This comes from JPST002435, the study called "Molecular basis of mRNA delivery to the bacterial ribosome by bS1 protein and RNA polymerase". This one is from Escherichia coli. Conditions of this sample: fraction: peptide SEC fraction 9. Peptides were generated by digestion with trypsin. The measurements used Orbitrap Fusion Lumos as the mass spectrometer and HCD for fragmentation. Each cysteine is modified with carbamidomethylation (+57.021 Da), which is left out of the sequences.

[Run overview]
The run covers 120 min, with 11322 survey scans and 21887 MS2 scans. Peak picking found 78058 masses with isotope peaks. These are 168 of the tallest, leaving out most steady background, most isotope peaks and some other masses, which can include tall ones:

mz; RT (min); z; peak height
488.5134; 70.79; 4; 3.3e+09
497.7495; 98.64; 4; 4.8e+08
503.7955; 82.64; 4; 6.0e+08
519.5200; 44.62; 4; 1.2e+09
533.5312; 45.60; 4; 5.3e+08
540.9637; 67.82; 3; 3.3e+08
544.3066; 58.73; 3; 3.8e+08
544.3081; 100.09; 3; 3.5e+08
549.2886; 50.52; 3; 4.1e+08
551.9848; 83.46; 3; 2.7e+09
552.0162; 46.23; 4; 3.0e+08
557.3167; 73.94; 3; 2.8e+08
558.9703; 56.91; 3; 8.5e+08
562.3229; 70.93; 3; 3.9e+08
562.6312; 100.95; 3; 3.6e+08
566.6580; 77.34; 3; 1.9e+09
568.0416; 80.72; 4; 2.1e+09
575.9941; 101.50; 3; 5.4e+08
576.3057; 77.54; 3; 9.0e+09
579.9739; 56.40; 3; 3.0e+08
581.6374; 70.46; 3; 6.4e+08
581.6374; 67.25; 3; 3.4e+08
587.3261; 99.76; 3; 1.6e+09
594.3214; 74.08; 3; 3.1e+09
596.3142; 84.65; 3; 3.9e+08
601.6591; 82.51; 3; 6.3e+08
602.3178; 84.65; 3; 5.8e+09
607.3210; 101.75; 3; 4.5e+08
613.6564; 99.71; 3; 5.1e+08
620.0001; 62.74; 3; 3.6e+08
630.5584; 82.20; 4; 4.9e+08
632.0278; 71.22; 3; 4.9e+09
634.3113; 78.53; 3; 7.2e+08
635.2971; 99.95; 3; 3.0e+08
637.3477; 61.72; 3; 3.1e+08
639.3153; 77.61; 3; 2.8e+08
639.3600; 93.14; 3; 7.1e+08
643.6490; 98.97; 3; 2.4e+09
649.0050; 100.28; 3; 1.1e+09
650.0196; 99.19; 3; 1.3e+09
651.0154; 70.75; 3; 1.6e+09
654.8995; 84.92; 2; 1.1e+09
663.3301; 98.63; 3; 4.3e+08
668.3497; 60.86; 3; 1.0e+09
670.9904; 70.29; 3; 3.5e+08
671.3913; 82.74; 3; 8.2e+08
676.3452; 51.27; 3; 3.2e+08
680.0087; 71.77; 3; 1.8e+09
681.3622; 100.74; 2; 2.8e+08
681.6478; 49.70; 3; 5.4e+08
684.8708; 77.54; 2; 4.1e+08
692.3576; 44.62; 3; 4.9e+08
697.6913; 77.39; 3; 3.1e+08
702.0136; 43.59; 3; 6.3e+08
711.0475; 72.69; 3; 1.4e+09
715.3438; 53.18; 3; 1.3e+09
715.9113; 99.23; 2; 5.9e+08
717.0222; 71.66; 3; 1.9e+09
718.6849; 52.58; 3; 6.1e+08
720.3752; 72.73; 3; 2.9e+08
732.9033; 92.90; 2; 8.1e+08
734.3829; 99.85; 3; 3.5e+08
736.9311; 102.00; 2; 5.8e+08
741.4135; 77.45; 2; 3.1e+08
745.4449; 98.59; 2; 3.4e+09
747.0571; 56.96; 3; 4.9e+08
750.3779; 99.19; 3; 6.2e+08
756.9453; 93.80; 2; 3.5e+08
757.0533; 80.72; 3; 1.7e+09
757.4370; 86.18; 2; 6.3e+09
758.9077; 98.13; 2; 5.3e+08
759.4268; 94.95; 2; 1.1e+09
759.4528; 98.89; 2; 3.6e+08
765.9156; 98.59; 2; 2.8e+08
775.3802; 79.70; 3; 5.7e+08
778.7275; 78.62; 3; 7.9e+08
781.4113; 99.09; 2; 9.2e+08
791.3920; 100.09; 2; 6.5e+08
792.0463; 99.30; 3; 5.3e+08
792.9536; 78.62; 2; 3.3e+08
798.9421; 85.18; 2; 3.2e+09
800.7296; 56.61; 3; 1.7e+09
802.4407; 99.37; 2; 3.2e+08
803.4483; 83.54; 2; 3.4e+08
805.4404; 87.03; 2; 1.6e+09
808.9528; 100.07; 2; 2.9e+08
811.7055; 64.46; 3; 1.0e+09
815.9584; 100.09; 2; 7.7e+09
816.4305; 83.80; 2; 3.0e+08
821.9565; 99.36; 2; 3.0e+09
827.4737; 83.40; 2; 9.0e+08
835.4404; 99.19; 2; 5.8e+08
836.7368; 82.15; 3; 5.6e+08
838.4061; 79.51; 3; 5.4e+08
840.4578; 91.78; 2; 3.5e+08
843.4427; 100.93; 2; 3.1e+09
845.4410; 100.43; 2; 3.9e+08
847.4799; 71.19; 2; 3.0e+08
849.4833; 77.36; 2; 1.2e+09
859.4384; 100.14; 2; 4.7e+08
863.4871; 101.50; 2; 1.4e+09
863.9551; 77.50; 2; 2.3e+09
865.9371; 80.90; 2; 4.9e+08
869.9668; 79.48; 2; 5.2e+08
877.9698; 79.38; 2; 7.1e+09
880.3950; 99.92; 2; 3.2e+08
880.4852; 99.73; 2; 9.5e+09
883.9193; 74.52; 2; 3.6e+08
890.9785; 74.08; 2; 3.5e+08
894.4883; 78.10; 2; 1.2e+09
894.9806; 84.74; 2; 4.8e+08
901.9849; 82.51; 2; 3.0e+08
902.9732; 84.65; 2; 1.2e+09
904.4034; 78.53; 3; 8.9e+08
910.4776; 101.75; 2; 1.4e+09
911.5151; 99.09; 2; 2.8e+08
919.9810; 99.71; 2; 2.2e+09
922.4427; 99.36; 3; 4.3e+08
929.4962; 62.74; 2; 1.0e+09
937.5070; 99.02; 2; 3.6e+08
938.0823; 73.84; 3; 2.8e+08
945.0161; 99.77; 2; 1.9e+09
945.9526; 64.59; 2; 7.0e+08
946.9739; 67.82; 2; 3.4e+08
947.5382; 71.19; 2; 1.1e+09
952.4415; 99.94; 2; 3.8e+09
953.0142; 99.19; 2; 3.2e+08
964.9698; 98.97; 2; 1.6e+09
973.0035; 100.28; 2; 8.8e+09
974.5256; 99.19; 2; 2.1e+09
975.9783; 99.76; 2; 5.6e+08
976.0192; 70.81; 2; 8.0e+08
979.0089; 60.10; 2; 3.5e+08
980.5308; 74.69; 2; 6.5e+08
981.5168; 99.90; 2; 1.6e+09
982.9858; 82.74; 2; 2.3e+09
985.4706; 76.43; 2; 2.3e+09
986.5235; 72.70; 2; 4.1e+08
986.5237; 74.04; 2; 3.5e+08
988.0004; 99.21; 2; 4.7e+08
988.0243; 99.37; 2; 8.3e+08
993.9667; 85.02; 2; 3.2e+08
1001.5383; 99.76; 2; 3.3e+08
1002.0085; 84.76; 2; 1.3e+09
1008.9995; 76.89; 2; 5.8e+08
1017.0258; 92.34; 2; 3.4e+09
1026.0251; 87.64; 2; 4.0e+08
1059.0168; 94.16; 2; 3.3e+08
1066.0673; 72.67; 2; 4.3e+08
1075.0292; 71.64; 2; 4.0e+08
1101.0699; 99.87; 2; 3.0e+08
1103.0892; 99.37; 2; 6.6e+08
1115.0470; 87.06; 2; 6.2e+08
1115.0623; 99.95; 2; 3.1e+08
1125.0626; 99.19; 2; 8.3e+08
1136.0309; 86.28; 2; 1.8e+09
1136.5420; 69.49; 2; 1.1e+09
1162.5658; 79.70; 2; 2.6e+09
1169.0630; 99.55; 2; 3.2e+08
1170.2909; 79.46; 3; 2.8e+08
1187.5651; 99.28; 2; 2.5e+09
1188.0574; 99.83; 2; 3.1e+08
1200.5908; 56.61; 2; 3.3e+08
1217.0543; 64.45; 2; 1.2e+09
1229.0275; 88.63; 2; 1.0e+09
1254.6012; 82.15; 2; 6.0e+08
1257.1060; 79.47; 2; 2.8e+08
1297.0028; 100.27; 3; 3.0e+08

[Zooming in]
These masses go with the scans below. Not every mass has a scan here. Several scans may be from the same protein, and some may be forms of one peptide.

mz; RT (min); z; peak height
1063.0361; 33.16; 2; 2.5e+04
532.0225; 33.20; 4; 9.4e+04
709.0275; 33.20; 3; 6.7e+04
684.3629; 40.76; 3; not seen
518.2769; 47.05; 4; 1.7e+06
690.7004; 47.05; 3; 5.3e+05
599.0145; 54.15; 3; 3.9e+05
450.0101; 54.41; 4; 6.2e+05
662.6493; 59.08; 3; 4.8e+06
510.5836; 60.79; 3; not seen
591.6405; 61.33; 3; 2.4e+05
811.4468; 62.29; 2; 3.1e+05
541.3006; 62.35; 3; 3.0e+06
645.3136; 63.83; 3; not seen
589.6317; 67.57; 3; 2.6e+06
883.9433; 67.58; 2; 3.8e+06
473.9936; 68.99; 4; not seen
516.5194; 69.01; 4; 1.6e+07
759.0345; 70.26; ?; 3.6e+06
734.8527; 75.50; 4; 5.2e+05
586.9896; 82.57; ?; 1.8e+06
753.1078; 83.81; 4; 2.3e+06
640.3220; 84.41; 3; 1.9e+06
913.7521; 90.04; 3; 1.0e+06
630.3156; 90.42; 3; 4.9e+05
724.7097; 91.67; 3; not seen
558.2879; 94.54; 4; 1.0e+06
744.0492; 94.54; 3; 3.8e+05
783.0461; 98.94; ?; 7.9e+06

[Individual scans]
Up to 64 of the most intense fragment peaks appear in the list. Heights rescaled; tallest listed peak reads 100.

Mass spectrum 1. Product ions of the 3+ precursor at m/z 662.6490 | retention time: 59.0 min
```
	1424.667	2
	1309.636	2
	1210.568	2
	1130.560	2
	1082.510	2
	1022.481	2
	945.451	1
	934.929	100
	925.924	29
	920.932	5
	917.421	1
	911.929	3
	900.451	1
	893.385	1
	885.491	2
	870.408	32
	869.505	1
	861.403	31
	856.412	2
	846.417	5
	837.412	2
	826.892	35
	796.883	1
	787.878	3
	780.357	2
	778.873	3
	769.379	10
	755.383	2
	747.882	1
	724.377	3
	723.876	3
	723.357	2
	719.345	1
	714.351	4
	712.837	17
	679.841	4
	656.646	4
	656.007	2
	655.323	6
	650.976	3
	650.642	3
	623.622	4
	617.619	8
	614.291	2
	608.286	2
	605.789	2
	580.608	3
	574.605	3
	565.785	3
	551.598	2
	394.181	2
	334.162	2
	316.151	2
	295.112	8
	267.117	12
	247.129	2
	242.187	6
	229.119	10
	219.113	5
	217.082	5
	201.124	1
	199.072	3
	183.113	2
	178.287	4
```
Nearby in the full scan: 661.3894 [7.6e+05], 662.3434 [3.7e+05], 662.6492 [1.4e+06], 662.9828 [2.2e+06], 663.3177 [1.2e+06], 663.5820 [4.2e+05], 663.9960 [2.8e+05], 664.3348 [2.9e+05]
What it could be:
1. YMVETIAHHQVDIDSEV (secure, 99%)
Source protein: Host-nuclease inhibitor protein Gam of bacteriphage BP-933W (gamW, A0A6M7H0U4)
Ion assignments:
y2 +EV: 247.129
y3 +S: 334.162
y14++: 796.883
y15++ +V: 846.417
y16++ +M: 911.929
b2 +YM: 295.112
b3 +V: 394.181
b8: 945.451
b9 +H: 1082.510
b10 +Q: 1210.568
b10++: 605.789
b11 +V: 1309.636
b11++: 655.323
b12 +D: 1424.667
b12++: 712.837
b13++ +I: 769.379
b14++ +D: 826.892
b15++ +S: 870.408
b16++ +E: 934.929
y2-H2O: 229.119
y3-H2O: 316.151
y13-H2O++: 723.357
y14-H2O++: 787.878
y15-H2O++: 837.412
b6-H2O: 719.345
b15-H2O++: 861.403
b16-H2O++: 925.924
a2: 267.117
precursor-H2O+++: 656.646
int. SE-H2O: 199.072
int. SE: 217.082

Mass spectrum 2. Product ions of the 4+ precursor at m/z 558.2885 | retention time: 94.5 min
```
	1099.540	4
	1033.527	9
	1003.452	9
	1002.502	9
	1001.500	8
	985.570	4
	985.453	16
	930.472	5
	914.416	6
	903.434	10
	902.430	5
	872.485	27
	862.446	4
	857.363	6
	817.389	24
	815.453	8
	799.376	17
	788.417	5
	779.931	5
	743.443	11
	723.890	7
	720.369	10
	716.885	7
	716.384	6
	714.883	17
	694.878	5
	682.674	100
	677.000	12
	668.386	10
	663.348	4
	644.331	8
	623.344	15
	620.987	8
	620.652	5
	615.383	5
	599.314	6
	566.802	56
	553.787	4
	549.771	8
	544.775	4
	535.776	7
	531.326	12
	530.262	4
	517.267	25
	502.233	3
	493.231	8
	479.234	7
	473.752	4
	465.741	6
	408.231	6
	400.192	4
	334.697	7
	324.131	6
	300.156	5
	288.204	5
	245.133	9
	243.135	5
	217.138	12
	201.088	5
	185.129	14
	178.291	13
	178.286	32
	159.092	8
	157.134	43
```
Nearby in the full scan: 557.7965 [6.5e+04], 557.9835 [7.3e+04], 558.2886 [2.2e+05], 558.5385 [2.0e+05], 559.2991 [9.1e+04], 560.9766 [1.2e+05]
What it could be:
1. AIDAHYQWLVSMFHSVVAR (secure, 99%)
Source protein: Diguanylate cyclase DgcZ (dgcZ, P31129)
Ion assignments:
y5: 531.326
y6 +H: 668.386
y6++: 334.697
y7 +F: 815.453
y7++: 408.231
y8++ +M: 473.752
y9 +S: 1033.527
y9++: 517.267
y10++ +V: 566.802
y11++ +L: 623.344
y12++ +W: 716.384
y15++ +HYQ: 930.472
y15+++: 620.652
y16+++ +A: 644.331
y17+++ +D: 682.674
y18+++ +I: 720.369
b2 +AI: 185.129
b3 +D: 300.156
b7: 799.376
b7++: 400.192
b8 +W: 985.453
b8++: 493.231
b9++ +L: 549.771
b10++ +V: 599.314
a2: 157.134
precursor-H2O++++: 553.787
int. DAH: 324.131
imm. W: 159.092
y15+++ iso1: 620.987
y12++ iso1: 716.885

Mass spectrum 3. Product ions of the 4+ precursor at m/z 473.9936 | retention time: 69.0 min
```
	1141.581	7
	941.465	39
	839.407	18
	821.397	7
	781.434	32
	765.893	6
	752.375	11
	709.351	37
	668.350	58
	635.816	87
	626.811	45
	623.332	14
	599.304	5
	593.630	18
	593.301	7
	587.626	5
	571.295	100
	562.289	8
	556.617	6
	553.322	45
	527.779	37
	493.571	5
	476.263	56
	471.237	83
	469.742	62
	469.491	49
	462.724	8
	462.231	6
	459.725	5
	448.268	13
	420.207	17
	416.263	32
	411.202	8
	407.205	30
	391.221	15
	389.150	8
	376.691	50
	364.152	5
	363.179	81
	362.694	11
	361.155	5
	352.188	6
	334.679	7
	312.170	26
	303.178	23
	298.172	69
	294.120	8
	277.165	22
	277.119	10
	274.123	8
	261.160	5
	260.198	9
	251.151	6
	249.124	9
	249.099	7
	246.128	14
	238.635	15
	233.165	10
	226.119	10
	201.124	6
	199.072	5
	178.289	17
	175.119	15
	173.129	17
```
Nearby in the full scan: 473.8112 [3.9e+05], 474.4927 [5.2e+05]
What it could be:
1. PQHLFESLCIDHLQR (secure, 99%)
Source protein: Host-nuclease inhibitor protein Gam of bacteriphage BP-933W (gamW, A0A6M7H0U4)
Ion assignments:
y1 +R: 175.119
y2 +Q: 303.178
y3 +L: 416.263
y4 +H: 553.322
y4++: 277.165
y5 +D: 668.350
y5++: 334.679
y6 +I: 781.434
y6++: 391.221
y7 +C: 941.465
y7++: 471.237
y8++ +L: 527.779
y8+++: 352.188
y9 +S: 1141.581
y9++: 571.295
y10++ +E: 635.816
y11++ +F: 709.351
y12++ +L: 765.893
y13+++ +H: 556.617
y14+++ +Q: 599.304
b2 +PQ: 226.119
b3 +H: 363.179
b4 +L: 476.263
b4++: 238.635
b5 +F: 623.332
b5++: 312.170
b6 +E: 752.375
b6++: 376.691
b7 +S: 839.407
b7++: 420.207
y7-H2O++: 462.231
y7-NH3++: 462.724
y9-H2O++: 562.289
y10-H2O++: 626.811
b7-H2O: 821.397
b7-H2O++: 411.202
a4: 448.268
precursor-H2O++++: 469.491
int. SL-CO: 173.129
int. SL: 201.124
int. LF-CO: 233.165
int. LC-CO: 246.128
int. FE-CO: 249.124
int. HL: 251.151
int. LF: 261.160
int. LC: 274.123
int. FE: 277.119
int. SLC: 361.155
int. FES: 364.152
int. CID: 389.150
precursor-H2O++++ iso1: 469.742

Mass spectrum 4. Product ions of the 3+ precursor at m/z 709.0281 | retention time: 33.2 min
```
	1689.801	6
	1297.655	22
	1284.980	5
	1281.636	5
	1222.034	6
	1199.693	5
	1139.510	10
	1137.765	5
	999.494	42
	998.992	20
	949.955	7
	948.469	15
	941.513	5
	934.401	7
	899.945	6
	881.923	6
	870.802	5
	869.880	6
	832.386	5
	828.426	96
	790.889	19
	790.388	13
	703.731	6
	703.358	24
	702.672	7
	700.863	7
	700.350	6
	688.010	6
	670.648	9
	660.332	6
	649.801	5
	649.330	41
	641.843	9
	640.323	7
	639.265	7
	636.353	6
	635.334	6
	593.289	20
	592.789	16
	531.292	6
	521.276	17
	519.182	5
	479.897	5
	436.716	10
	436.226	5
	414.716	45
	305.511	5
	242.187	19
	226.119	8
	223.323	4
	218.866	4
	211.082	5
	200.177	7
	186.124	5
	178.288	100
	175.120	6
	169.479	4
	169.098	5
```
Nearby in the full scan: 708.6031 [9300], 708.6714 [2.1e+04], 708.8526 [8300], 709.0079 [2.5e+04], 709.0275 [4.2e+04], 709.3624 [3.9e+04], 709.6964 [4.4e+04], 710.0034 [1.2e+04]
What it could be:
1. KTMGKPPVDDDIPAEEQVR (probable, 90%)
Source protein: Phosphoglycolate phosphatase (gph, P58422)
Ion assignments:
y1 +R: 175.120
y4 +EQV: 531.292
y5 +E: 660.332
y7 +PA: 828.426
y7++: 414.716
y8 +I: 941.513
y14++: 790.388
y17++ +MGK: 948.469
y18++ +T: 998.992
b11++: 592.789
b12 +I: 1297.655
b12++: 649.330
b12-H2O++: 640.323
precursor-NH3+++: 703.358
int. PA: 169.098
int. GK: 186.124
int. PPVDDD: 639.265
b11++ iso1: 593.289
y14++ iso1: 790.889
y18++ iso1: 999.494

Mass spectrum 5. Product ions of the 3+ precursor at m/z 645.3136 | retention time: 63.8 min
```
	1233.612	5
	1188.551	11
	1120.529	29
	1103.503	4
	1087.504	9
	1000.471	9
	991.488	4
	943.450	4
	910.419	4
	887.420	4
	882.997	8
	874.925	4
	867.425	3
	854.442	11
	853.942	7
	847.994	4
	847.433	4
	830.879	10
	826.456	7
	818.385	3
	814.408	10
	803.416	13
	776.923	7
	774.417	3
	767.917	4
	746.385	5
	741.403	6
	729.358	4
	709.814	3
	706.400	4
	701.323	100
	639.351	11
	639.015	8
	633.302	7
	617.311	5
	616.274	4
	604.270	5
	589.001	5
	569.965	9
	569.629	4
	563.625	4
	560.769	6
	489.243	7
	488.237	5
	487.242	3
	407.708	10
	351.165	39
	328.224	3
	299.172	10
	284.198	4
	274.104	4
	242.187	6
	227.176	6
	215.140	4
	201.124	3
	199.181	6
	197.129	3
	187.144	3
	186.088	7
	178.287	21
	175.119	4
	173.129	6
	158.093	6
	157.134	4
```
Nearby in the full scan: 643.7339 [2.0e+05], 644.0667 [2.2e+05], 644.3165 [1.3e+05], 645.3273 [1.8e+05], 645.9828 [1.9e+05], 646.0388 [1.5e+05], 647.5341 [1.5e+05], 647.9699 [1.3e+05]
What it could be:
1. NAIGNYITSGELPDENAR (secure, 99%)
Source protein: AMP nucleosidase (amn, P0AE13)
Ion assignments:
y1 +R: 175.119
y4 +ENA: 489.243
y5 +D: 604.270
y6 +P: 701.323
y6++: 351.165
y7 +L: 814.408
y7++: 407.708
y8 +E: 943.450
y9 +G: 1000.471
y10 +S: 1087.504
y11 +T: 1188.551
y15++: 818.385
y16++ +I: 874.925
b2 +NA: 186.088
b3 +I: 299.172
b6 +GNY: 633.302
b7 +I: 746.385
b8 +T: 847.433
b10 +SG: 991.488
b11 +E: 1120.529
b12 +L: 1233.612
b6-NH3: 616.274
b7-NH3: 729.358
b11-NH3: 1103.503
a2: 158.093
int. IT-CO: 187.144
int. IT-H2O: 197.129
int. IT: 215.140
int. SGE: 274.104

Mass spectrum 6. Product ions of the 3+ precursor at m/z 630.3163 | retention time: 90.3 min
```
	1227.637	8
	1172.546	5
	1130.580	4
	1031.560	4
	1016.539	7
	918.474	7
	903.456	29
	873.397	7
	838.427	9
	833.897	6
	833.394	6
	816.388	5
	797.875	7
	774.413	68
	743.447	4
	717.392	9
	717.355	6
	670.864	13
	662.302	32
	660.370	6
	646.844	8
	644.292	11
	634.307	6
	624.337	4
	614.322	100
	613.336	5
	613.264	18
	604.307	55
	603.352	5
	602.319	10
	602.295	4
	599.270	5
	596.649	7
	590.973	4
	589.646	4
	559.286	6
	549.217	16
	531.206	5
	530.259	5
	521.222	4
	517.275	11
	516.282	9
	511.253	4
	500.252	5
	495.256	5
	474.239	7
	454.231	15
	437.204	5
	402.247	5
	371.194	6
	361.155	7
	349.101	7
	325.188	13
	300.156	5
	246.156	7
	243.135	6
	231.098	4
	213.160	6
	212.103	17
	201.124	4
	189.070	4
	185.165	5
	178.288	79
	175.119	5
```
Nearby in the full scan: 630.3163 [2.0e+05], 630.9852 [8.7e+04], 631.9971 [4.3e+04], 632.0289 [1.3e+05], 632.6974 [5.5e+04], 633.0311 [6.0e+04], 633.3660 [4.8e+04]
What it could be:
1. GMCSLIPNLEGISDNIR (secure, 99%)
Source protein: Polyphosphate kinase (ppk, P0A7B2)
Ion assignments:
y1 +R: 175.119
y3 +NI: 402.247
y4 +D: 517.275
y5 +S: 604.307
y6 +I: 717.392
y7 +G: 774.413
y8 +E: 903.456
y9 +L: 1016.539
y10 +N: 1130.580
y11 +P: 1227.637
y11++: 614.322
y12++ +I: 670.864
b2 +GM: 189.070
b3 +C: 349.101
b5 +SL: 549.217
b6 +I: 662.302
b8 +PN: 873.397
b11 +LEG: 1172.546
y4-NH3: 500.252
b5-H2O: 531.206
b6-H2O: 644.292
a5: 521.222
a6: 634.307
int. SL: 201.124
int. PN: 212.103
int. LE: 243.135
int. LEG: 300.156
int. IPN: 325.188
int. CSL: 361.155
int. PNLE: 454.231
int. CSLI: 474.239
int. PNLEG: 511.253
int. PNLEGI: 624.337

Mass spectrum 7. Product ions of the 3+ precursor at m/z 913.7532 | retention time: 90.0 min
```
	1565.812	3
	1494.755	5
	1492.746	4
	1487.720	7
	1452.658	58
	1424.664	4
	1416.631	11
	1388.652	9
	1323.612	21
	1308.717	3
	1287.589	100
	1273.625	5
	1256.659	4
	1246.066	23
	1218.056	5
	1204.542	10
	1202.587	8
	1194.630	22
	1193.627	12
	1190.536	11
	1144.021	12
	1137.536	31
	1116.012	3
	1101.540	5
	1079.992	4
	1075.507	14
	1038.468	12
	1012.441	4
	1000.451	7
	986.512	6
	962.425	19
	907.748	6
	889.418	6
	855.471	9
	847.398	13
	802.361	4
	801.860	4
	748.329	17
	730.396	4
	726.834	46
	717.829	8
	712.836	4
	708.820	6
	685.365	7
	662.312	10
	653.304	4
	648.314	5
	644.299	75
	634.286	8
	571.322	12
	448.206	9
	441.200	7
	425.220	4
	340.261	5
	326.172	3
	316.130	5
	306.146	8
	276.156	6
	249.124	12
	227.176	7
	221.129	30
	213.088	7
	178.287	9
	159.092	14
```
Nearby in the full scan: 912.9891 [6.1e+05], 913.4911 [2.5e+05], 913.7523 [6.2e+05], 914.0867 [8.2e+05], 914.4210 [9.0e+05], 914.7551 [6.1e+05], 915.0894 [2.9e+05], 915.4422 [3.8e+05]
What it could be:
1. TFGFGAGREDVWEPDLDVNWGDEK (secure, 99%)
Source protein: Catalase-peroxidase 1 (katG1, Q7A978) (or a close relative)
Ion assignments:
y2 +EK: 276.156
y4 +GD: 448.206
y5 +W: 634.286
y6 +N: 748.329
y7 +V: 847.398
y8 +D: 962.425
y9 +L: 1075.507
y10 +D: 1190.536
y11 +P: 1287.589
y11++: 644.299
y12 +E: 1416.631
y12++: 708.820
y13++ +W: 801.860
y18++: 1079.992
y20++ +GA: 1144.021
y22++ +GF: 1246.066
b2 +TF: 249.124
b3 +G: 306.146
b10: 1038.468
b11 +V: 1137.536
b12 +W: 1323.612
b12++: 662.312
b13 +E: 1452.658
b13++: 726.834
b16++ +PDL: 889.418
b12-H2O++: 653.304
b13-H2O++: 717.829
a2: 221.129
a13: 1424.664
precursor-H2O+++: 907.748
int. PD: 213.088
int. WE: 316.130
int. PDL: 326.172
int. PDLD: 441.200
imm. W: 159.092
y13++ iso1: 802.361

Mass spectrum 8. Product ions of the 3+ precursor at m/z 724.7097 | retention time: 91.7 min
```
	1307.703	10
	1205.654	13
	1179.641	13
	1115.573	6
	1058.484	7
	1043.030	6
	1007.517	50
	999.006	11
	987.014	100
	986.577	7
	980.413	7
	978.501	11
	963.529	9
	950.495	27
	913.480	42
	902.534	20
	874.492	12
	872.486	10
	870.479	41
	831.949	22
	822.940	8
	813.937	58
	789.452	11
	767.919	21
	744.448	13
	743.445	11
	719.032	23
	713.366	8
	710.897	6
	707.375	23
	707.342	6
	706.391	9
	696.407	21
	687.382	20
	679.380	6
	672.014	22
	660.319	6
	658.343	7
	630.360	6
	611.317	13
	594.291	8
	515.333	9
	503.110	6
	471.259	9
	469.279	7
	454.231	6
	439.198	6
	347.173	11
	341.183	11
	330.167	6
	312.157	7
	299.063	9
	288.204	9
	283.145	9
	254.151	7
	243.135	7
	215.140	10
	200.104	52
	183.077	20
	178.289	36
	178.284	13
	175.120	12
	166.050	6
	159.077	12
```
What it could be:
1. AQFYQNLQNYLETE[Methyl]LKR (uncertain, 40%)
2. AQFYQNLQNYLE[Methyl]TELKR (uncertain, 40%)
3. AQFYQNLQNYLETELK[Methyl]R (outside chance, 10%)
The site of the modification is ambiguous.
Source protein: Exodeoxyribonuclease III (xthA, P09030)
Ion assignments for the first candidate:
y1 +R: 175.120
y6: 789.452
y7 +L: 902.534
y9 +NY: 1179.641
y10 +Q: 1307.703
y11++ +L: 710.897
y12++ +N: 767.919
y13++ +Q: 831.949
y14++ +Y: 913.480
y15++ +F: 987.014
y15+++: 658.343
b2 +AQ: 200.104
b3 +F: 347.173
y13-H2O++: 822.940
y15-NH3++: 978.501
b2-NH3: 183.077
precursor-NH3+++: 719.032
int. QFY: 439.198

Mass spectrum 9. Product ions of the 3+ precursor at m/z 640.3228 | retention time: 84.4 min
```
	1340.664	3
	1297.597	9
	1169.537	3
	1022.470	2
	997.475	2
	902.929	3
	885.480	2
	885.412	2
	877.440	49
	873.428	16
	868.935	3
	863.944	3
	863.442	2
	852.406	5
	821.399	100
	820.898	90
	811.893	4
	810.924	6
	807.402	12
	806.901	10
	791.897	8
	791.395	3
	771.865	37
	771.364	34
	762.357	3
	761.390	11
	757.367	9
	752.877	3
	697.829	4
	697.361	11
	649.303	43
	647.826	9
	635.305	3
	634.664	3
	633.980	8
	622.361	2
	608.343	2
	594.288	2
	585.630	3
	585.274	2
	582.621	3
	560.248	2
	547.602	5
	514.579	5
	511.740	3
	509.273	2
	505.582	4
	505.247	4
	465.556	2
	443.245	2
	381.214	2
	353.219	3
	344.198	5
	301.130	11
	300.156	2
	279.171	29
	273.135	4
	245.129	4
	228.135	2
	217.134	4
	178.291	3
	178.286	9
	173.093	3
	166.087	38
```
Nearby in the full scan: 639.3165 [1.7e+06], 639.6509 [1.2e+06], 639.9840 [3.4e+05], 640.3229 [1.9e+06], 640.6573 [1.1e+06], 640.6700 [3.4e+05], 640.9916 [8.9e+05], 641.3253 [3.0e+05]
What it could be:
1. HYTGTPVEHFQPFVLF (secure, 99%)
Source protein: AMP nucleosidase (amn, P0AE13)
Ion assignments:
y1 +F: 166.087
y2 +L: 279.171
y5 +PFV: 622.361
b2 +HY: 301.130
b5 +TGT: 560.248
b8 +PVE: 885.412
b9 +H: 1022.470
b9++: 511.740
b10 +F: 1169.537
b10++: 585.274
b11 +Q: 1297.597
b11++: 649.303
b12++ +P: 697.829
b13++ +F: 771.364
b14++ +V: 820.898
b15++ +L: 877.440
b13-H2O++: 762.357
b14-H2O++: 811.893
b15-NH3++: 868.935
a2: 273.135
int. PF-CO: 217.134
int. PF: 245.129
int. PFV: 344.198
b13++ iso1: 771.865
b14++ iso1: 821.399

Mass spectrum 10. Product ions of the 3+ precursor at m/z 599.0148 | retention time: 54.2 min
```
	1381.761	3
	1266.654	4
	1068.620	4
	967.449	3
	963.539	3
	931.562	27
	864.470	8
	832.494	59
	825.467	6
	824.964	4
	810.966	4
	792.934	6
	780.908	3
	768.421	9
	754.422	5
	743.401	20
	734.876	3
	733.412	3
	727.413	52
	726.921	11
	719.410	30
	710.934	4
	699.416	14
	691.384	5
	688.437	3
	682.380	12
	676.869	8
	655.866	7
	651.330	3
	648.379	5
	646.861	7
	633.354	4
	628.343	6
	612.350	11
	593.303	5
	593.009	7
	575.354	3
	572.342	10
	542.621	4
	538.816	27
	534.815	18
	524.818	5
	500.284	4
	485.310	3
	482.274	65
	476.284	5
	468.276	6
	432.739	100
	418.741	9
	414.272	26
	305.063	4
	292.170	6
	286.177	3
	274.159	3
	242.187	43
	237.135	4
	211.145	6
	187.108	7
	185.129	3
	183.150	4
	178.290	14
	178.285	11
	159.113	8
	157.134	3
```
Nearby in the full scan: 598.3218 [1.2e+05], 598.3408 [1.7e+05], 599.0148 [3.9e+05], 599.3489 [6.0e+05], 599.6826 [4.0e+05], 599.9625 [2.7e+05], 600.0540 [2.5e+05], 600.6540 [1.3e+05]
What it could be:
1. RLTEAGVHVIFSAPGLK (secure, 99%)
Source protein: Polyphosphate kinase (ppk, P0A7B2)
Ion assignments:
y3++ +GLK: 159.113
y4 +P: 414.272
y5 +A: 485.310
y6 +S: 572.342
y7 +F: 719.410
y8 +I: 832.494
y9 +V: 931.562
y10 +H: 1068.620
y10++: 534.815
y13++ +AGV: 648.379
b4: 500.284
b6 +AG: 628.343
b7 +V: 727.413
b8 +H: 864.470
b8++: 432.739
b9 +V: 963.539
b9++: 482.274
b10++ +I: 538.816
b11++ +F: 612.350
b12++ +S: 655.866
b13 +A: 1381.761
b13++: 691.384
b15++ +PG: 768.421
b16++ +L: 824.964
y2-H2O: 242.187
y15-H2O++: 754.422
y16-H2O++: 810.966
b12-H2O++: 646.861
b13-H2O++: 682.380
a7: 699.416
precursor-H2O+++: 593.009
int. VH: 237.135
b16++ iso1: 825.467

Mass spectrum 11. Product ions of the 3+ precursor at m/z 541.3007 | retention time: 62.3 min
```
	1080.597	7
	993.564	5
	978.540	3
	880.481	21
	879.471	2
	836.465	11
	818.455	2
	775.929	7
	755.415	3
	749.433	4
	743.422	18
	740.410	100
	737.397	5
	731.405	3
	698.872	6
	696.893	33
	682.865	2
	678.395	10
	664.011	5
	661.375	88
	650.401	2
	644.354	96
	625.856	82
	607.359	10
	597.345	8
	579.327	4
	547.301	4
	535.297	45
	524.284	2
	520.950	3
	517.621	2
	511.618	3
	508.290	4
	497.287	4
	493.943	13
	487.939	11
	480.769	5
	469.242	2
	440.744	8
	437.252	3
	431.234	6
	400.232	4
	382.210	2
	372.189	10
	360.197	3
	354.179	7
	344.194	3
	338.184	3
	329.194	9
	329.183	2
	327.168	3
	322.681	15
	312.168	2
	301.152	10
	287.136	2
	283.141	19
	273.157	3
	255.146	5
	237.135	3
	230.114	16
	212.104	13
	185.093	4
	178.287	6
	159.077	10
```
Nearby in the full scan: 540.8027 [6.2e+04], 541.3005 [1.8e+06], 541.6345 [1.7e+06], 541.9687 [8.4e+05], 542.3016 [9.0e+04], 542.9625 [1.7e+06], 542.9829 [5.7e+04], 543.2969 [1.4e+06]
What it could be:
1. AASAAGLSIHVPFAPGR (secure, 99%)
Source protein: Catalase-peroxidase 1 (katG1, Q7A978) (or a close relative)
Ion assignments:
y3 +PGR: 329.194
y4 +A: 400.232
y5 +F: 547.301
y6 +P: 644.354
y6++: 322.681
y7 +V: 743.422
y8 +H: 880.481
y8++: 440.744
y9 +I: 993.564
y9++: 497.287
y10 +S: 1080.597
y11++ +L: 597.345
y12++ +G: 625.856
y13++ +A: 661.375
y14++ +A: 696.893
y15++ +S: 740.410
y15+++: 493.943
y16++ +A: 775.929
y16+++: 517.621
b3 +AAS: 230.114
b4 +A: 301.152
b5 +A: 372.189
b10: 879.471
b11 +V: 978.540
y3-NH3: 312.168
y15-H2O++: 731.405
b3-H2O: 212.104
b4-H2O: 283.141
b5-H2O: 354.179
b7-H2O: 524.284
b10-H2O++: 431.234
b11-H2O++: 480.769
a4: 273.157
a5: 344.194
precursor-H2O+++: 535.297
int. AS: 159.077
int. HV: 237.135
int. SAAG: 287.136
int. AGLS: 329.183
int. SIH: 338.184
int. SIHV: 437.252

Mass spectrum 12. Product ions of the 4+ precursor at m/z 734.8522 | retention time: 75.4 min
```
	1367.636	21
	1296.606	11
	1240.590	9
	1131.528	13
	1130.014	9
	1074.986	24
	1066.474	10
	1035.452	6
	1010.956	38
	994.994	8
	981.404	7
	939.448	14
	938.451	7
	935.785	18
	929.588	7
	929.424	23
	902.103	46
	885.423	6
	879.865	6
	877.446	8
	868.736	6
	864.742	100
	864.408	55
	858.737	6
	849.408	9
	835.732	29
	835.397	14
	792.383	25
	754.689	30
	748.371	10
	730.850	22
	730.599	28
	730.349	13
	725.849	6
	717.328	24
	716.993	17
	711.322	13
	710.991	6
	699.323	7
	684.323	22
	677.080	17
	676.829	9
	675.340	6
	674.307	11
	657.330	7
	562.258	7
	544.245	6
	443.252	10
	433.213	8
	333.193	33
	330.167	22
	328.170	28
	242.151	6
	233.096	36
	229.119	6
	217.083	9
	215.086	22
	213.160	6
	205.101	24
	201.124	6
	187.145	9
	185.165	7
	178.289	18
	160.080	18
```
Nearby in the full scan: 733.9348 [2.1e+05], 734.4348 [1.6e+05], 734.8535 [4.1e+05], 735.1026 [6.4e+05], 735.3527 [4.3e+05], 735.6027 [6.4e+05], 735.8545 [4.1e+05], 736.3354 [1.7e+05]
What it could be:
1. MTISELLQYCMAKPGAEQSVHNDWK (secure, 99%)
Source protein: Uncharacterized protein YjbR (yjbR, P0AF51)
Ion assignments:
y2 +WK: 333.193
y5 +HND: 699.323
y7 +SV: 885.423
y12: 1367.636
y12++: 684.323
y13++ +K: 748.371
y15++ +MA: 849.408
y16++ +C: 929.424
y17++ +Y: 1010.956
y17+++: 674.307
y18++ +Q: 1074.986
y18+++: 716.993
y19++ +L: 1131.528
y19+++: 754.689
y21+++ +EL: 835.397
y22+++ +S: 864.408
y23+++ +I: 902.103
y23++++: 676.829
y24+++ +T: 935.785
b2 +MT: 233.096
b4 +IS: 433.213
b5 +E: 562.258
b6 +L: 675.340
b21+++: 792.383
b23+++ +ND: 868.736
y18-NH3++: 1066.474
b2-H2O: 215.086
b3-H2O: 328.170
b5-H2O: 544.245
b6-H2O: 657.330
a2: 205.101
precursor-H2O++++: 730.349
precursor-NH3++++: 730.599
int. IS: 201.124
int. SE: 217.083
int. LQ: 242.151
int. ISE: 330.167
int. ISEL: 443.252
y23++++ iso1: 677.080
y18+++ iso1: 717.328
precursor-NH3++++ iso1: 730.850
y21+++ iso1: 835.732
y22+++ iso1: 864.742

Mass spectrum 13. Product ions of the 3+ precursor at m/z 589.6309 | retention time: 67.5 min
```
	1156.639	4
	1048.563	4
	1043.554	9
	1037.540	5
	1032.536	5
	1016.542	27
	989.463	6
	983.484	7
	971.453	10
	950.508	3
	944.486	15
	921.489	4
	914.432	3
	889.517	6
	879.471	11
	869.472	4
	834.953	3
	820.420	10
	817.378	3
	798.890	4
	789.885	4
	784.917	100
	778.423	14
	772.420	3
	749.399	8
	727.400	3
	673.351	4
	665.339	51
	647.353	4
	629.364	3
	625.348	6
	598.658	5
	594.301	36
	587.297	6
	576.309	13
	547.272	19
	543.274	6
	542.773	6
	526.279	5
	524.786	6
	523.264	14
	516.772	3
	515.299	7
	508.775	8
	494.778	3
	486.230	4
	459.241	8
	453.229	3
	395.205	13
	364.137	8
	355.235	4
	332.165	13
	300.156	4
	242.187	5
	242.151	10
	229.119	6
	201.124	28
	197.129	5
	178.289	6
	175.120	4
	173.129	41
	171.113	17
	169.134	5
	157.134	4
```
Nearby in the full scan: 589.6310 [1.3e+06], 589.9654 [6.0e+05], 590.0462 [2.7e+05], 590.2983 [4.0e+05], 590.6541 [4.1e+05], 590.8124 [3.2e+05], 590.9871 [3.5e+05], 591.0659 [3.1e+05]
What it could be:
1. AVAIDMESATIAAQGYR (secure, 99%)
Source protein: AMP nucleosidase (amn, P0AE13)
Ion assignments:
y1 +R: 175.120
y3 +GY: 395.205
y4 +Q: 523.264
y5 +A: 594.301
y6 +A: 665.339
y7 +I: 778.423
y8 +T: 879.471
y9 +A: 950.508
y10 +S: 1037.540
y15++: 798.890
b2 +AV: 171.113
b3 +A: 242.151
b4 +I: 355.235
b8: 817.378
b10 +AT: 989.463
y15-H2O++: 789.885
b10-H2O: 971.453
int. AID: 300.156

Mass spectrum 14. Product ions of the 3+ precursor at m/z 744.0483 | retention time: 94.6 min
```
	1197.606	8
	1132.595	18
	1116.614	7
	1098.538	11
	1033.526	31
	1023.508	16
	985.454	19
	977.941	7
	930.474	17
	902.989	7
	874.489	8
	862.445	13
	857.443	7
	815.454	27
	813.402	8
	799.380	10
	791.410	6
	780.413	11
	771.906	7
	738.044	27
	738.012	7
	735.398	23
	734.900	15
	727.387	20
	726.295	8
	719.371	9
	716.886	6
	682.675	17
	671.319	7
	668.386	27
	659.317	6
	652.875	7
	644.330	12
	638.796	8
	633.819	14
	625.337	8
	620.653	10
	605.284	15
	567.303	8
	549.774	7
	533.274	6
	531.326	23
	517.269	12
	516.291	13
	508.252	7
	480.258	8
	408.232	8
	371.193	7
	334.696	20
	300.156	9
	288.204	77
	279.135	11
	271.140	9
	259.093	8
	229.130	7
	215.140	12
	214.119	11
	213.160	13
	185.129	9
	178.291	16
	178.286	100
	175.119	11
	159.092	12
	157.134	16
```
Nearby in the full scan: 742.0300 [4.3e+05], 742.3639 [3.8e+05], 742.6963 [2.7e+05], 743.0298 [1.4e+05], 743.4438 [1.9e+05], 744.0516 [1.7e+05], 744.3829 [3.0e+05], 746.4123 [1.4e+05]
The same neutral mass as scan 2, at another charge and at about the same time. Shared peaks include that scan's y6++, y7, y7++, y9, y9++, y15++, y16+++ and y17+++.
What it could be:
1. AIDAHYQWLVSMFHSVVAR (secure, 99%)
Source protein: Diguanylate cyclase DgcZ (dgcZ, P31129)
Ion assignments:
y1 +R: 175.119
y5: 531.326
y6 +H: 668.386
y6++: 334.696
y7 +F: 815.454
y7++: 408.232
y9 +SM: 1033.526
y9++: 517.269
y10 +V: 1132.595
y13++ +QWL: 780.413
y15++ +HY: 930.474
y16+++ +A: 644.330
y17++ +D: 1023.508
y17+++: 682.675
b2 +AI: 185.129
b3 +D: 300.156
b4 +A: 371.193
b5 +H: 508.252
b6 +Y: 671.319
b7 +Q: 799.380
b8 +W: 985.454
b9 +L: 1098.538
b9++: 549.774
b10 +V: 1197.606
y2-NH3: 229.130
y13-NH3++: 771.906
b11-H2O++: 633.819
a2: 157.134
a5: 480.258
precursor-H2O+++: 738.044
int. LV: 213.160
imm. W: 159.092

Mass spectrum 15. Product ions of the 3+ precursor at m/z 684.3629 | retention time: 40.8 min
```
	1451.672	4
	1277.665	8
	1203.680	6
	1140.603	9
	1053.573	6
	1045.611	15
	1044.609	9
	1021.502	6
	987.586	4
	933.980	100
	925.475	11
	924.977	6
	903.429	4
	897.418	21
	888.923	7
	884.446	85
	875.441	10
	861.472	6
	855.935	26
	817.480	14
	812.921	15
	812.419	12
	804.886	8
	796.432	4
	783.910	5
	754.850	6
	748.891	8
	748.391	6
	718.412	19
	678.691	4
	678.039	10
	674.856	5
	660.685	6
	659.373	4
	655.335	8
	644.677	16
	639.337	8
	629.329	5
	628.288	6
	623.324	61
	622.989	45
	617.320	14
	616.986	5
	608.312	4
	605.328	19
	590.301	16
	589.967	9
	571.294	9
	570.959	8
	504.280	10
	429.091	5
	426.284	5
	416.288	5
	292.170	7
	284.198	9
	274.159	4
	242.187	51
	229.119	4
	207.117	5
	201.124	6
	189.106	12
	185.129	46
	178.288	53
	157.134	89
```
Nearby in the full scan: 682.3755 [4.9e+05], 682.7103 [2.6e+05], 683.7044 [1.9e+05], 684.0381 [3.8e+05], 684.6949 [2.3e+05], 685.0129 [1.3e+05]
What it could be:
1. AIVGSGAFAHSSGIHQDGVLK (secure, 99%)
Source protein: 2-isopropylmalate synthase (leuA, Q8X9Z8)
Ion assignments:
y4: 416.288
y6 +QD: 659.373
y7 +H: 796.432
y10 +SGI: 1053.573
y11 +S: 1140.603
y12 +H: 1277.665
y12++: 639.337
y13++ +A: 674.856
y14++ +F: 748.391
y15++ +A: 783.910
y16++ +G: 812.419
y17++ +S: 855.935
y18++ +G: 884.446
y18+++: 589.967
y19++ +V: 933.980
y19+++: 622.989
y20+++ +I: 660.685
b2 +AI: 185.129
b3 +V: 284.198
y2-H2O: 242.187
y18-H2O++: 875.441
y19-H2O++: 924.977
y19-NH3++: 925.475
a2: 157.134
precursor-NH3+++: 678.691
y18+++ iso1: 590.301
y19+++ iso1: 623.324
y14++ iso1: 748.891
y16++ iso1: 812.921

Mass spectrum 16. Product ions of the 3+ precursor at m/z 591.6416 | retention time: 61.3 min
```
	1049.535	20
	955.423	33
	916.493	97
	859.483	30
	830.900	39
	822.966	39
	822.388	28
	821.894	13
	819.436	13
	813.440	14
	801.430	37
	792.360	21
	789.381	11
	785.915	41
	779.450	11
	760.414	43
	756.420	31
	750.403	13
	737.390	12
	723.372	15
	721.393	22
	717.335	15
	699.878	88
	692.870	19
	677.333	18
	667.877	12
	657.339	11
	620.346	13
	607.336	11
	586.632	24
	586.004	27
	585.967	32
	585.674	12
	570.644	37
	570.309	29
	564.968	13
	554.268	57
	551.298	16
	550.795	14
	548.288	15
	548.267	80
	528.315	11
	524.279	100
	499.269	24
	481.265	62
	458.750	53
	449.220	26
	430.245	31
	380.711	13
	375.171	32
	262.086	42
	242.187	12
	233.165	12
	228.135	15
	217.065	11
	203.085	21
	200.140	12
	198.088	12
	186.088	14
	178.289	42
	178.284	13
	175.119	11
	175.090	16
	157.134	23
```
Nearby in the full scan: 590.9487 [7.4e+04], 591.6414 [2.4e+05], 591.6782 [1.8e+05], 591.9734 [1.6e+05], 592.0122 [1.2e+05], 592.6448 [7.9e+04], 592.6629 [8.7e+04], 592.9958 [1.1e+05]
What it could be:
1. M[Oxidation]NIGQILETHLSMAAK (uncertain, 40%)
Ion assignments:
y6: 620.346
y10++: 550.795
y11++ +I: 607.336
y13++ +GQ: 699.878
y14++ +I: 756.420
y15++ +N: 813.440
b2 +M[Oxidation]N: 262.086
b3 +I: 375.171
y2-H2O: 200.140
b2-CH4SO: 198.088
precursor-CH4SO+++: 570.309
precursor-NH3+++: 585.967
y10++ iso1: 551.298
precursor-CH4SO+++ iso1: 570.644

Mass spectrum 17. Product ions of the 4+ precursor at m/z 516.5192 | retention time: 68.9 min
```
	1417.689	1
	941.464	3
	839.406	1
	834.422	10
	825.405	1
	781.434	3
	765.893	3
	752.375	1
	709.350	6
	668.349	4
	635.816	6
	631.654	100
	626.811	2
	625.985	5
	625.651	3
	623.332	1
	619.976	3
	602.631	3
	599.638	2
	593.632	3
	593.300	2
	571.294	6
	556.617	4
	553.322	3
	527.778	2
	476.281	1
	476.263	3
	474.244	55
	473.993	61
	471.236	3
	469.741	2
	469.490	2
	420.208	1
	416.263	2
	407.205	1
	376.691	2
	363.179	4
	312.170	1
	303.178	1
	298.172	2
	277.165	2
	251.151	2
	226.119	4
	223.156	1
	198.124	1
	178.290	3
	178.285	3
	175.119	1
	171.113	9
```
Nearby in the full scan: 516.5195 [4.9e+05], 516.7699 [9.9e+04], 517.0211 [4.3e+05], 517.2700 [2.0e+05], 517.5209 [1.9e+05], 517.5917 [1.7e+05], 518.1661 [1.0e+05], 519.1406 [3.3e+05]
Against scan 3, the neutral mass is about 170.10 Da heavier. Recurring here: that scan's y7, y7++, y8++, y9++, y10++, y11++, y12++ and y13+++.
What it could be:
1. GLPQHLFESLCIDHLQR (secure, 99%)
Source protein: Host-nuclease inhibitor protein Gam of bacteriphage BP-933W (gamW, A0A6M7H0U4)
Ion assignments:
y1 +R: 175.119
y2 +Q: 303.178
y3 +L: 416.263
y4 +H: 553.322
y4++: 277.165
y5 +D: 668.349
y6 +I: 781.434
y7 +C: 941.464
y7++: 471.236
y8++ +L: 527.778
y9++ +S: 571.294
y10++ +E: 635.816
y11 +F: 1417.689
y11++: 709.350
y12++ +L: 765.893
y13++ +H: 834.422
y13+++: 556.617
y15+++ +PQ: 631.654
y15++++: 473.993
b2 +GL: 171.113
y10-H2O++: 626.811
int. PQ-CO: 198.124
int. HL-CO: 223.156
int. PQ: 226.119
int. HL: 251.151
int. PQH: 363.179
int. LPQH: 476.263
int. PQHLF: 623.332
int. PQHLFE: 752.375
y15++++ iso1: 474.244

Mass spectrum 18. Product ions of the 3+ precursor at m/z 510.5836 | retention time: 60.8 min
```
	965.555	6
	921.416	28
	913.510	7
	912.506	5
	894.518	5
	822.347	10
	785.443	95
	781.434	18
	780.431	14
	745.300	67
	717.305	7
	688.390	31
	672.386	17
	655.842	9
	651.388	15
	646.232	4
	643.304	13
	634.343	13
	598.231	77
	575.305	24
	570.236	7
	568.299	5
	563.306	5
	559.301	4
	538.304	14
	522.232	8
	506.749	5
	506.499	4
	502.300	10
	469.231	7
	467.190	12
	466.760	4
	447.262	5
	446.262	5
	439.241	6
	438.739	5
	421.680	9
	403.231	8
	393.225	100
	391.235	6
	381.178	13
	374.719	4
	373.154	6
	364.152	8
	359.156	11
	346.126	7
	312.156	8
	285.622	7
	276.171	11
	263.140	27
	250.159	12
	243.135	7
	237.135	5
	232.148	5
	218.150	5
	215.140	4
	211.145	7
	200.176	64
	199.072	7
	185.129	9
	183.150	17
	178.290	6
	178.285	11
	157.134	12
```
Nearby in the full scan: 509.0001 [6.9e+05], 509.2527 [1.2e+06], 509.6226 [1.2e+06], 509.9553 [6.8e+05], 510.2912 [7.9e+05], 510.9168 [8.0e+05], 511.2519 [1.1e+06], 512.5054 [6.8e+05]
What it could be:
1. VHDDMFPLEEVAK (secure, 99%)
Source protein: Exodeoxyribonuclease III (xthA, P09030)
Ion assignments:
y2 +AK: 218.150
y4 +EV: 446.262
y5 +E: 575.305
y6 +L: 688.390
y7 +P: 785.443
y7++: 393.225
y8++ +F: 466.760
b2 +VH: 237.135
b4 +DD: 467.190
b5 +M: 598.231
b6 +F: 745.300
b6++: 373.154
b7++ +P: 421.680
b6-H2O++: 364.152
a5: 570.236
a6: 717.305
int. PL-CO: 183.150
int. PL: 211.145
int. LE-CO: 215.140
int. LE: 243.135
int. PLEE: 469.231
int. PLEEV: 568.299

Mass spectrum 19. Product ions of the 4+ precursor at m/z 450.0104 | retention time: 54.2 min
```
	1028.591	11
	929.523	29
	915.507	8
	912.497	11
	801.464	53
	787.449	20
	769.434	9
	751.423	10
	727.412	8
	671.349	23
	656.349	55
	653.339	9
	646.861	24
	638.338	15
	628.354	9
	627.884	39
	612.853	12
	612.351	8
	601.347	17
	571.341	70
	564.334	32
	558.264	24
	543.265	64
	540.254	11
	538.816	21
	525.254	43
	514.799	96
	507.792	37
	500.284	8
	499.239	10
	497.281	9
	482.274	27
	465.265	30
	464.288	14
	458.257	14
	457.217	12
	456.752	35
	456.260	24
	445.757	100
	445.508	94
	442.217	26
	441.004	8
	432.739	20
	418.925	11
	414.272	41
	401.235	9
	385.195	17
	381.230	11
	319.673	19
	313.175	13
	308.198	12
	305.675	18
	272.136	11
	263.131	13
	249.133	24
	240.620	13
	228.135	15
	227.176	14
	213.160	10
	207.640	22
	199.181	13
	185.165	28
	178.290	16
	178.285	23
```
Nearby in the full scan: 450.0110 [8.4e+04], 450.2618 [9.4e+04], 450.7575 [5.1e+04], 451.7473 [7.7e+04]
What it could be:
1. RLTEAGVHVIFSAPGLK via the M+2 peak (favoured, 70%)
Source protein: Polyphosphate kinase (ppk, P0A7B2), if the peptide is right
Ion assignments:
y4: 414.272
y4++: 207.640
b4: 500.284
b7 +AGV: 727.412
b8++ +H: 432.739
b9++ +V: 482.274
b10++ +I: 538.816
b11++ +F: 612.351
b12-H2O++: 646.861
b11++ iso1: 612.853

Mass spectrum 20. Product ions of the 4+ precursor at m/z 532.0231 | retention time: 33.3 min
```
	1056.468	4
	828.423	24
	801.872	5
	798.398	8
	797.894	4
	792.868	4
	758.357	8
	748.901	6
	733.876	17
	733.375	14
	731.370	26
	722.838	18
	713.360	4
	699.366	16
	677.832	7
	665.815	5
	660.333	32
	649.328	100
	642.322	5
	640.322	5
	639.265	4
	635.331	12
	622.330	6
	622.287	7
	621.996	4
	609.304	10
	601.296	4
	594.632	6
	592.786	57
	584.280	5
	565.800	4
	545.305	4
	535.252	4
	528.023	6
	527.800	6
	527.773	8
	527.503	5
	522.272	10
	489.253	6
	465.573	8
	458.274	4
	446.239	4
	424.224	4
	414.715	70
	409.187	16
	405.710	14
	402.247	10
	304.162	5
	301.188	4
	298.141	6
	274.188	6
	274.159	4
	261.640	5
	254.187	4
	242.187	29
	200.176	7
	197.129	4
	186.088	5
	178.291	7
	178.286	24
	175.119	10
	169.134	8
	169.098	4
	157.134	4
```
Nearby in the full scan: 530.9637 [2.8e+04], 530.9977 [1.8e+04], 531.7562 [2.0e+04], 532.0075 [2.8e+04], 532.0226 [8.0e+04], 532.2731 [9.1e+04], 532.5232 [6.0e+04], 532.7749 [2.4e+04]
The same neutral mass as scan 4, in a different charge state and at about the same time. Recurring here: that scan's b11++, b12++, y1, y5, y7 and y7++.
What it could be:
1. KTMGKPPVDDDIPAEEQVR (probable, 90%)
Source protein: Phosphoglycolate phosphatase (gph, P58422)
Ion assignments:
y1 +R: 175.119
y2 +V: 274.188
y3 +Q: 402.247
y5 +EE: 660.333
y6 +A: 731.370
y7 +P: 828.423
y7++: 414.715
b11++: 592.786
b12++ +I: 649.328
b13+++ +P: 465.573
b14++ +A: 733.375
b14+++: 489.253
b15++ +E: 797.894
y5-H2O: 642.322
y6-H2O: 713.360
y7-H2O++: 405.710
b12-H2O++: 640.322
int. PA: 169.098
int. PV-CO: 169.134
int. PV: 197.129
int. PAE: 298.141
int. PPVDDD: 639.265
b14++ iso1: 733.876

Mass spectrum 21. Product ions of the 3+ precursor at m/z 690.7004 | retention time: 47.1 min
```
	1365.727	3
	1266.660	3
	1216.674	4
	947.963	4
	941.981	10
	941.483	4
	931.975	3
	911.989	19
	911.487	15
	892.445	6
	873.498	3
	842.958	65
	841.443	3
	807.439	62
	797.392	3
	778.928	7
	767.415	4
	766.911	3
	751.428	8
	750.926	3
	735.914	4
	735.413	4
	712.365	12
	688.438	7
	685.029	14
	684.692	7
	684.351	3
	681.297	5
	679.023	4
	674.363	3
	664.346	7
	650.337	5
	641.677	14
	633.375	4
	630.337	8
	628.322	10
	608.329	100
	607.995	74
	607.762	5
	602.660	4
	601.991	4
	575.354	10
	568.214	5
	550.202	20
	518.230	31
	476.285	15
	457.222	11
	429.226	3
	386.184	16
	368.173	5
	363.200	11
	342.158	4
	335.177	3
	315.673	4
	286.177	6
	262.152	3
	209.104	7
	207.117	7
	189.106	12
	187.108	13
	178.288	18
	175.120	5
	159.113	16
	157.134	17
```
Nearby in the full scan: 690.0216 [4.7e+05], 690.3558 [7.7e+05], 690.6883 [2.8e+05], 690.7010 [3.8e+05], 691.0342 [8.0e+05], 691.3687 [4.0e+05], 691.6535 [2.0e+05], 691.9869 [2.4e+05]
What it could be:
1. FTHAGSYTTTITRPTLFR (probable, 90%)
Source protein: AMP nucleosidase (amn, P0AE13)
Ion assignments:
y1 +R: 175.120
y5: 633.375
y12++: 735.413
y13++ +S: 778.928
y14++ +G: 807.439
y15++ +A: 842.958
y16++ +H: 911.487
y16+++: 607.995
y17+++ +T: 641.677
b3 +FTH: 386.184
b4 +A: 457.222
y7-NH3: 873.498
b3-H2O: 368.173
a4: 429.226
precursor-H2O+++: 684.692
precursor-NH3+++: 685.029
y16+++ iso1: 608.329
y12++ iso1: 735.914
y16++ iso1: 911.989

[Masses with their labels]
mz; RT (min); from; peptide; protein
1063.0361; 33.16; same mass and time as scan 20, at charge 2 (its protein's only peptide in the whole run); KTMGKPPVDDDIPAEEQVR; gph (rests on one peptide)
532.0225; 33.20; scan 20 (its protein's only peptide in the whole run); KTMGKPPVDDDIPAEEQVR; gph (rests on one peptide)
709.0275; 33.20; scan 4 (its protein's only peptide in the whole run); KTMGKPPVDDDIPAEEQVR; gph (rests on one peptide)
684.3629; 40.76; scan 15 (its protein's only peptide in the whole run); AIVGSGAFAHSSGIHQDGVLK; leuA (rests on one peptide)
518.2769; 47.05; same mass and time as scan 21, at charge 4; FTHAGSYTTTITRPTLFR; amn
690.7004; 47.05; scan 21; FTHAGSYTTTITRPTLFR; amn
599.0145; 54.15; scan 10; RLTEAGVHVIFSAPGLK; ppk
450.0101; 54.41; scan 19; RLTEAGVHVIFSAPGLK via the M+2 peak (uncertain); ppk, if the peptide is right
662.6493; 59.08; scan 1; YMVETIAHHQVDIDSEV; gamW
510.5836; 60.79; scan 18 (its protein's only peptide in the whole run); VHDDMFPLEEVAK; xthA (rests on one peptide)
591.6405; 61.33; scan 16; M[Oxidation]NIGQILETHLSMAAK (only a guess); -
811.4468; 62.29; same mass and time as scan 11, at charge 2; AASAAGLSIHVPFAPGR; katG1 (or a close relative)
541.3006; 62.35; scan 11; AASAAGLSIHVPFAPGR; katG1 (or a close relative)
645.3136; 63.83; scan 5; NAIGNYITSGELPDENAR; amn
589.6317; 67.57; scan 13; AVAIDMESATIAAQGYR; amn
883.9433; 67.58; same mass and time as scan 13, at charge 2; AVAIDMESATIAAQGYR; amn
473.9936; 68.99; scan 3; PQHLFESLCIDHLQR; gamW
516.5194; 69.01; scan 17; GLPQHLFESLCIDHLQR; gamW
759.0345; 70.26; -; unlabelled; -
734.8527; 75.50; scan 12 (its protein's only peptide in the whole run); MTISELLQYCMAKPGAEQSVHNDWK; yjbR (rests on one peptide)
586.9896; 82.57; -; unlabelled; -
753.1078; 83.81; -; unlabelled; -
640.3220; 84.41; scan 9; HYTGTPVEHFQPFVLF; amn
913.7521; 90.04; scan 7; TFGFGAGREDVWEPDLDVNWGDEK; katG1 (or a close relative)
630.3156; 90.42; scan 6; GMCSLIPNLEGISDNIR; ppk
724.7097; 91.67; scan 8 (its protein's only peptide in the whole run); AQFYQNLQNYLETE[Methyl]LKR (site uncertain); xthA (rests on one peptide)
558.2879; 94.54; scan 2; AIDAHYQWLVSMFHSVVAR; dgcZ
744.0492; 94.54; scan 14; AIDAHYQWLVSMFHSVVAR; dgcZ
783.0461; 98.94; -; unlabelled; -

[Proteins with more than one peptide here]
- Scans 1, 3 and 17: 3 peptides of Host-nuclease inhibitor protein Gam of bacteriphage BP-933W (gamW, A0A6M7H0U4). These scans cover residues 38-54 and 82-98 of its 98 residues.
- Scans 5, 9, 13 and 21: 4 peptides of AMP nucleosidase (amn, P0AE13). These scans cover residues 30-47, 77-94, 188-203 and 399-415 of its 484 residues.
- Scans 6 and 10: 2 peptides of Polyphosphate kinase (ppk, P0A7B2). These scans cover residues 417-433 and 565-581 of its 688 residues. Scan 19 may belong here too.
- Scans 7 and 11: 2 peptides of Catalase-peroxidase 1 (katG1, Q7A978). These scans cover residues 178-201 and 540-556 of its 726 residues. Each could also come from a close relative.
- Scans 8 and 18: 2 peptides of Exodeoxyribonuclease III (xthA, P09030). These scans cover residues 37-49 and 126-142 of its 268 residues.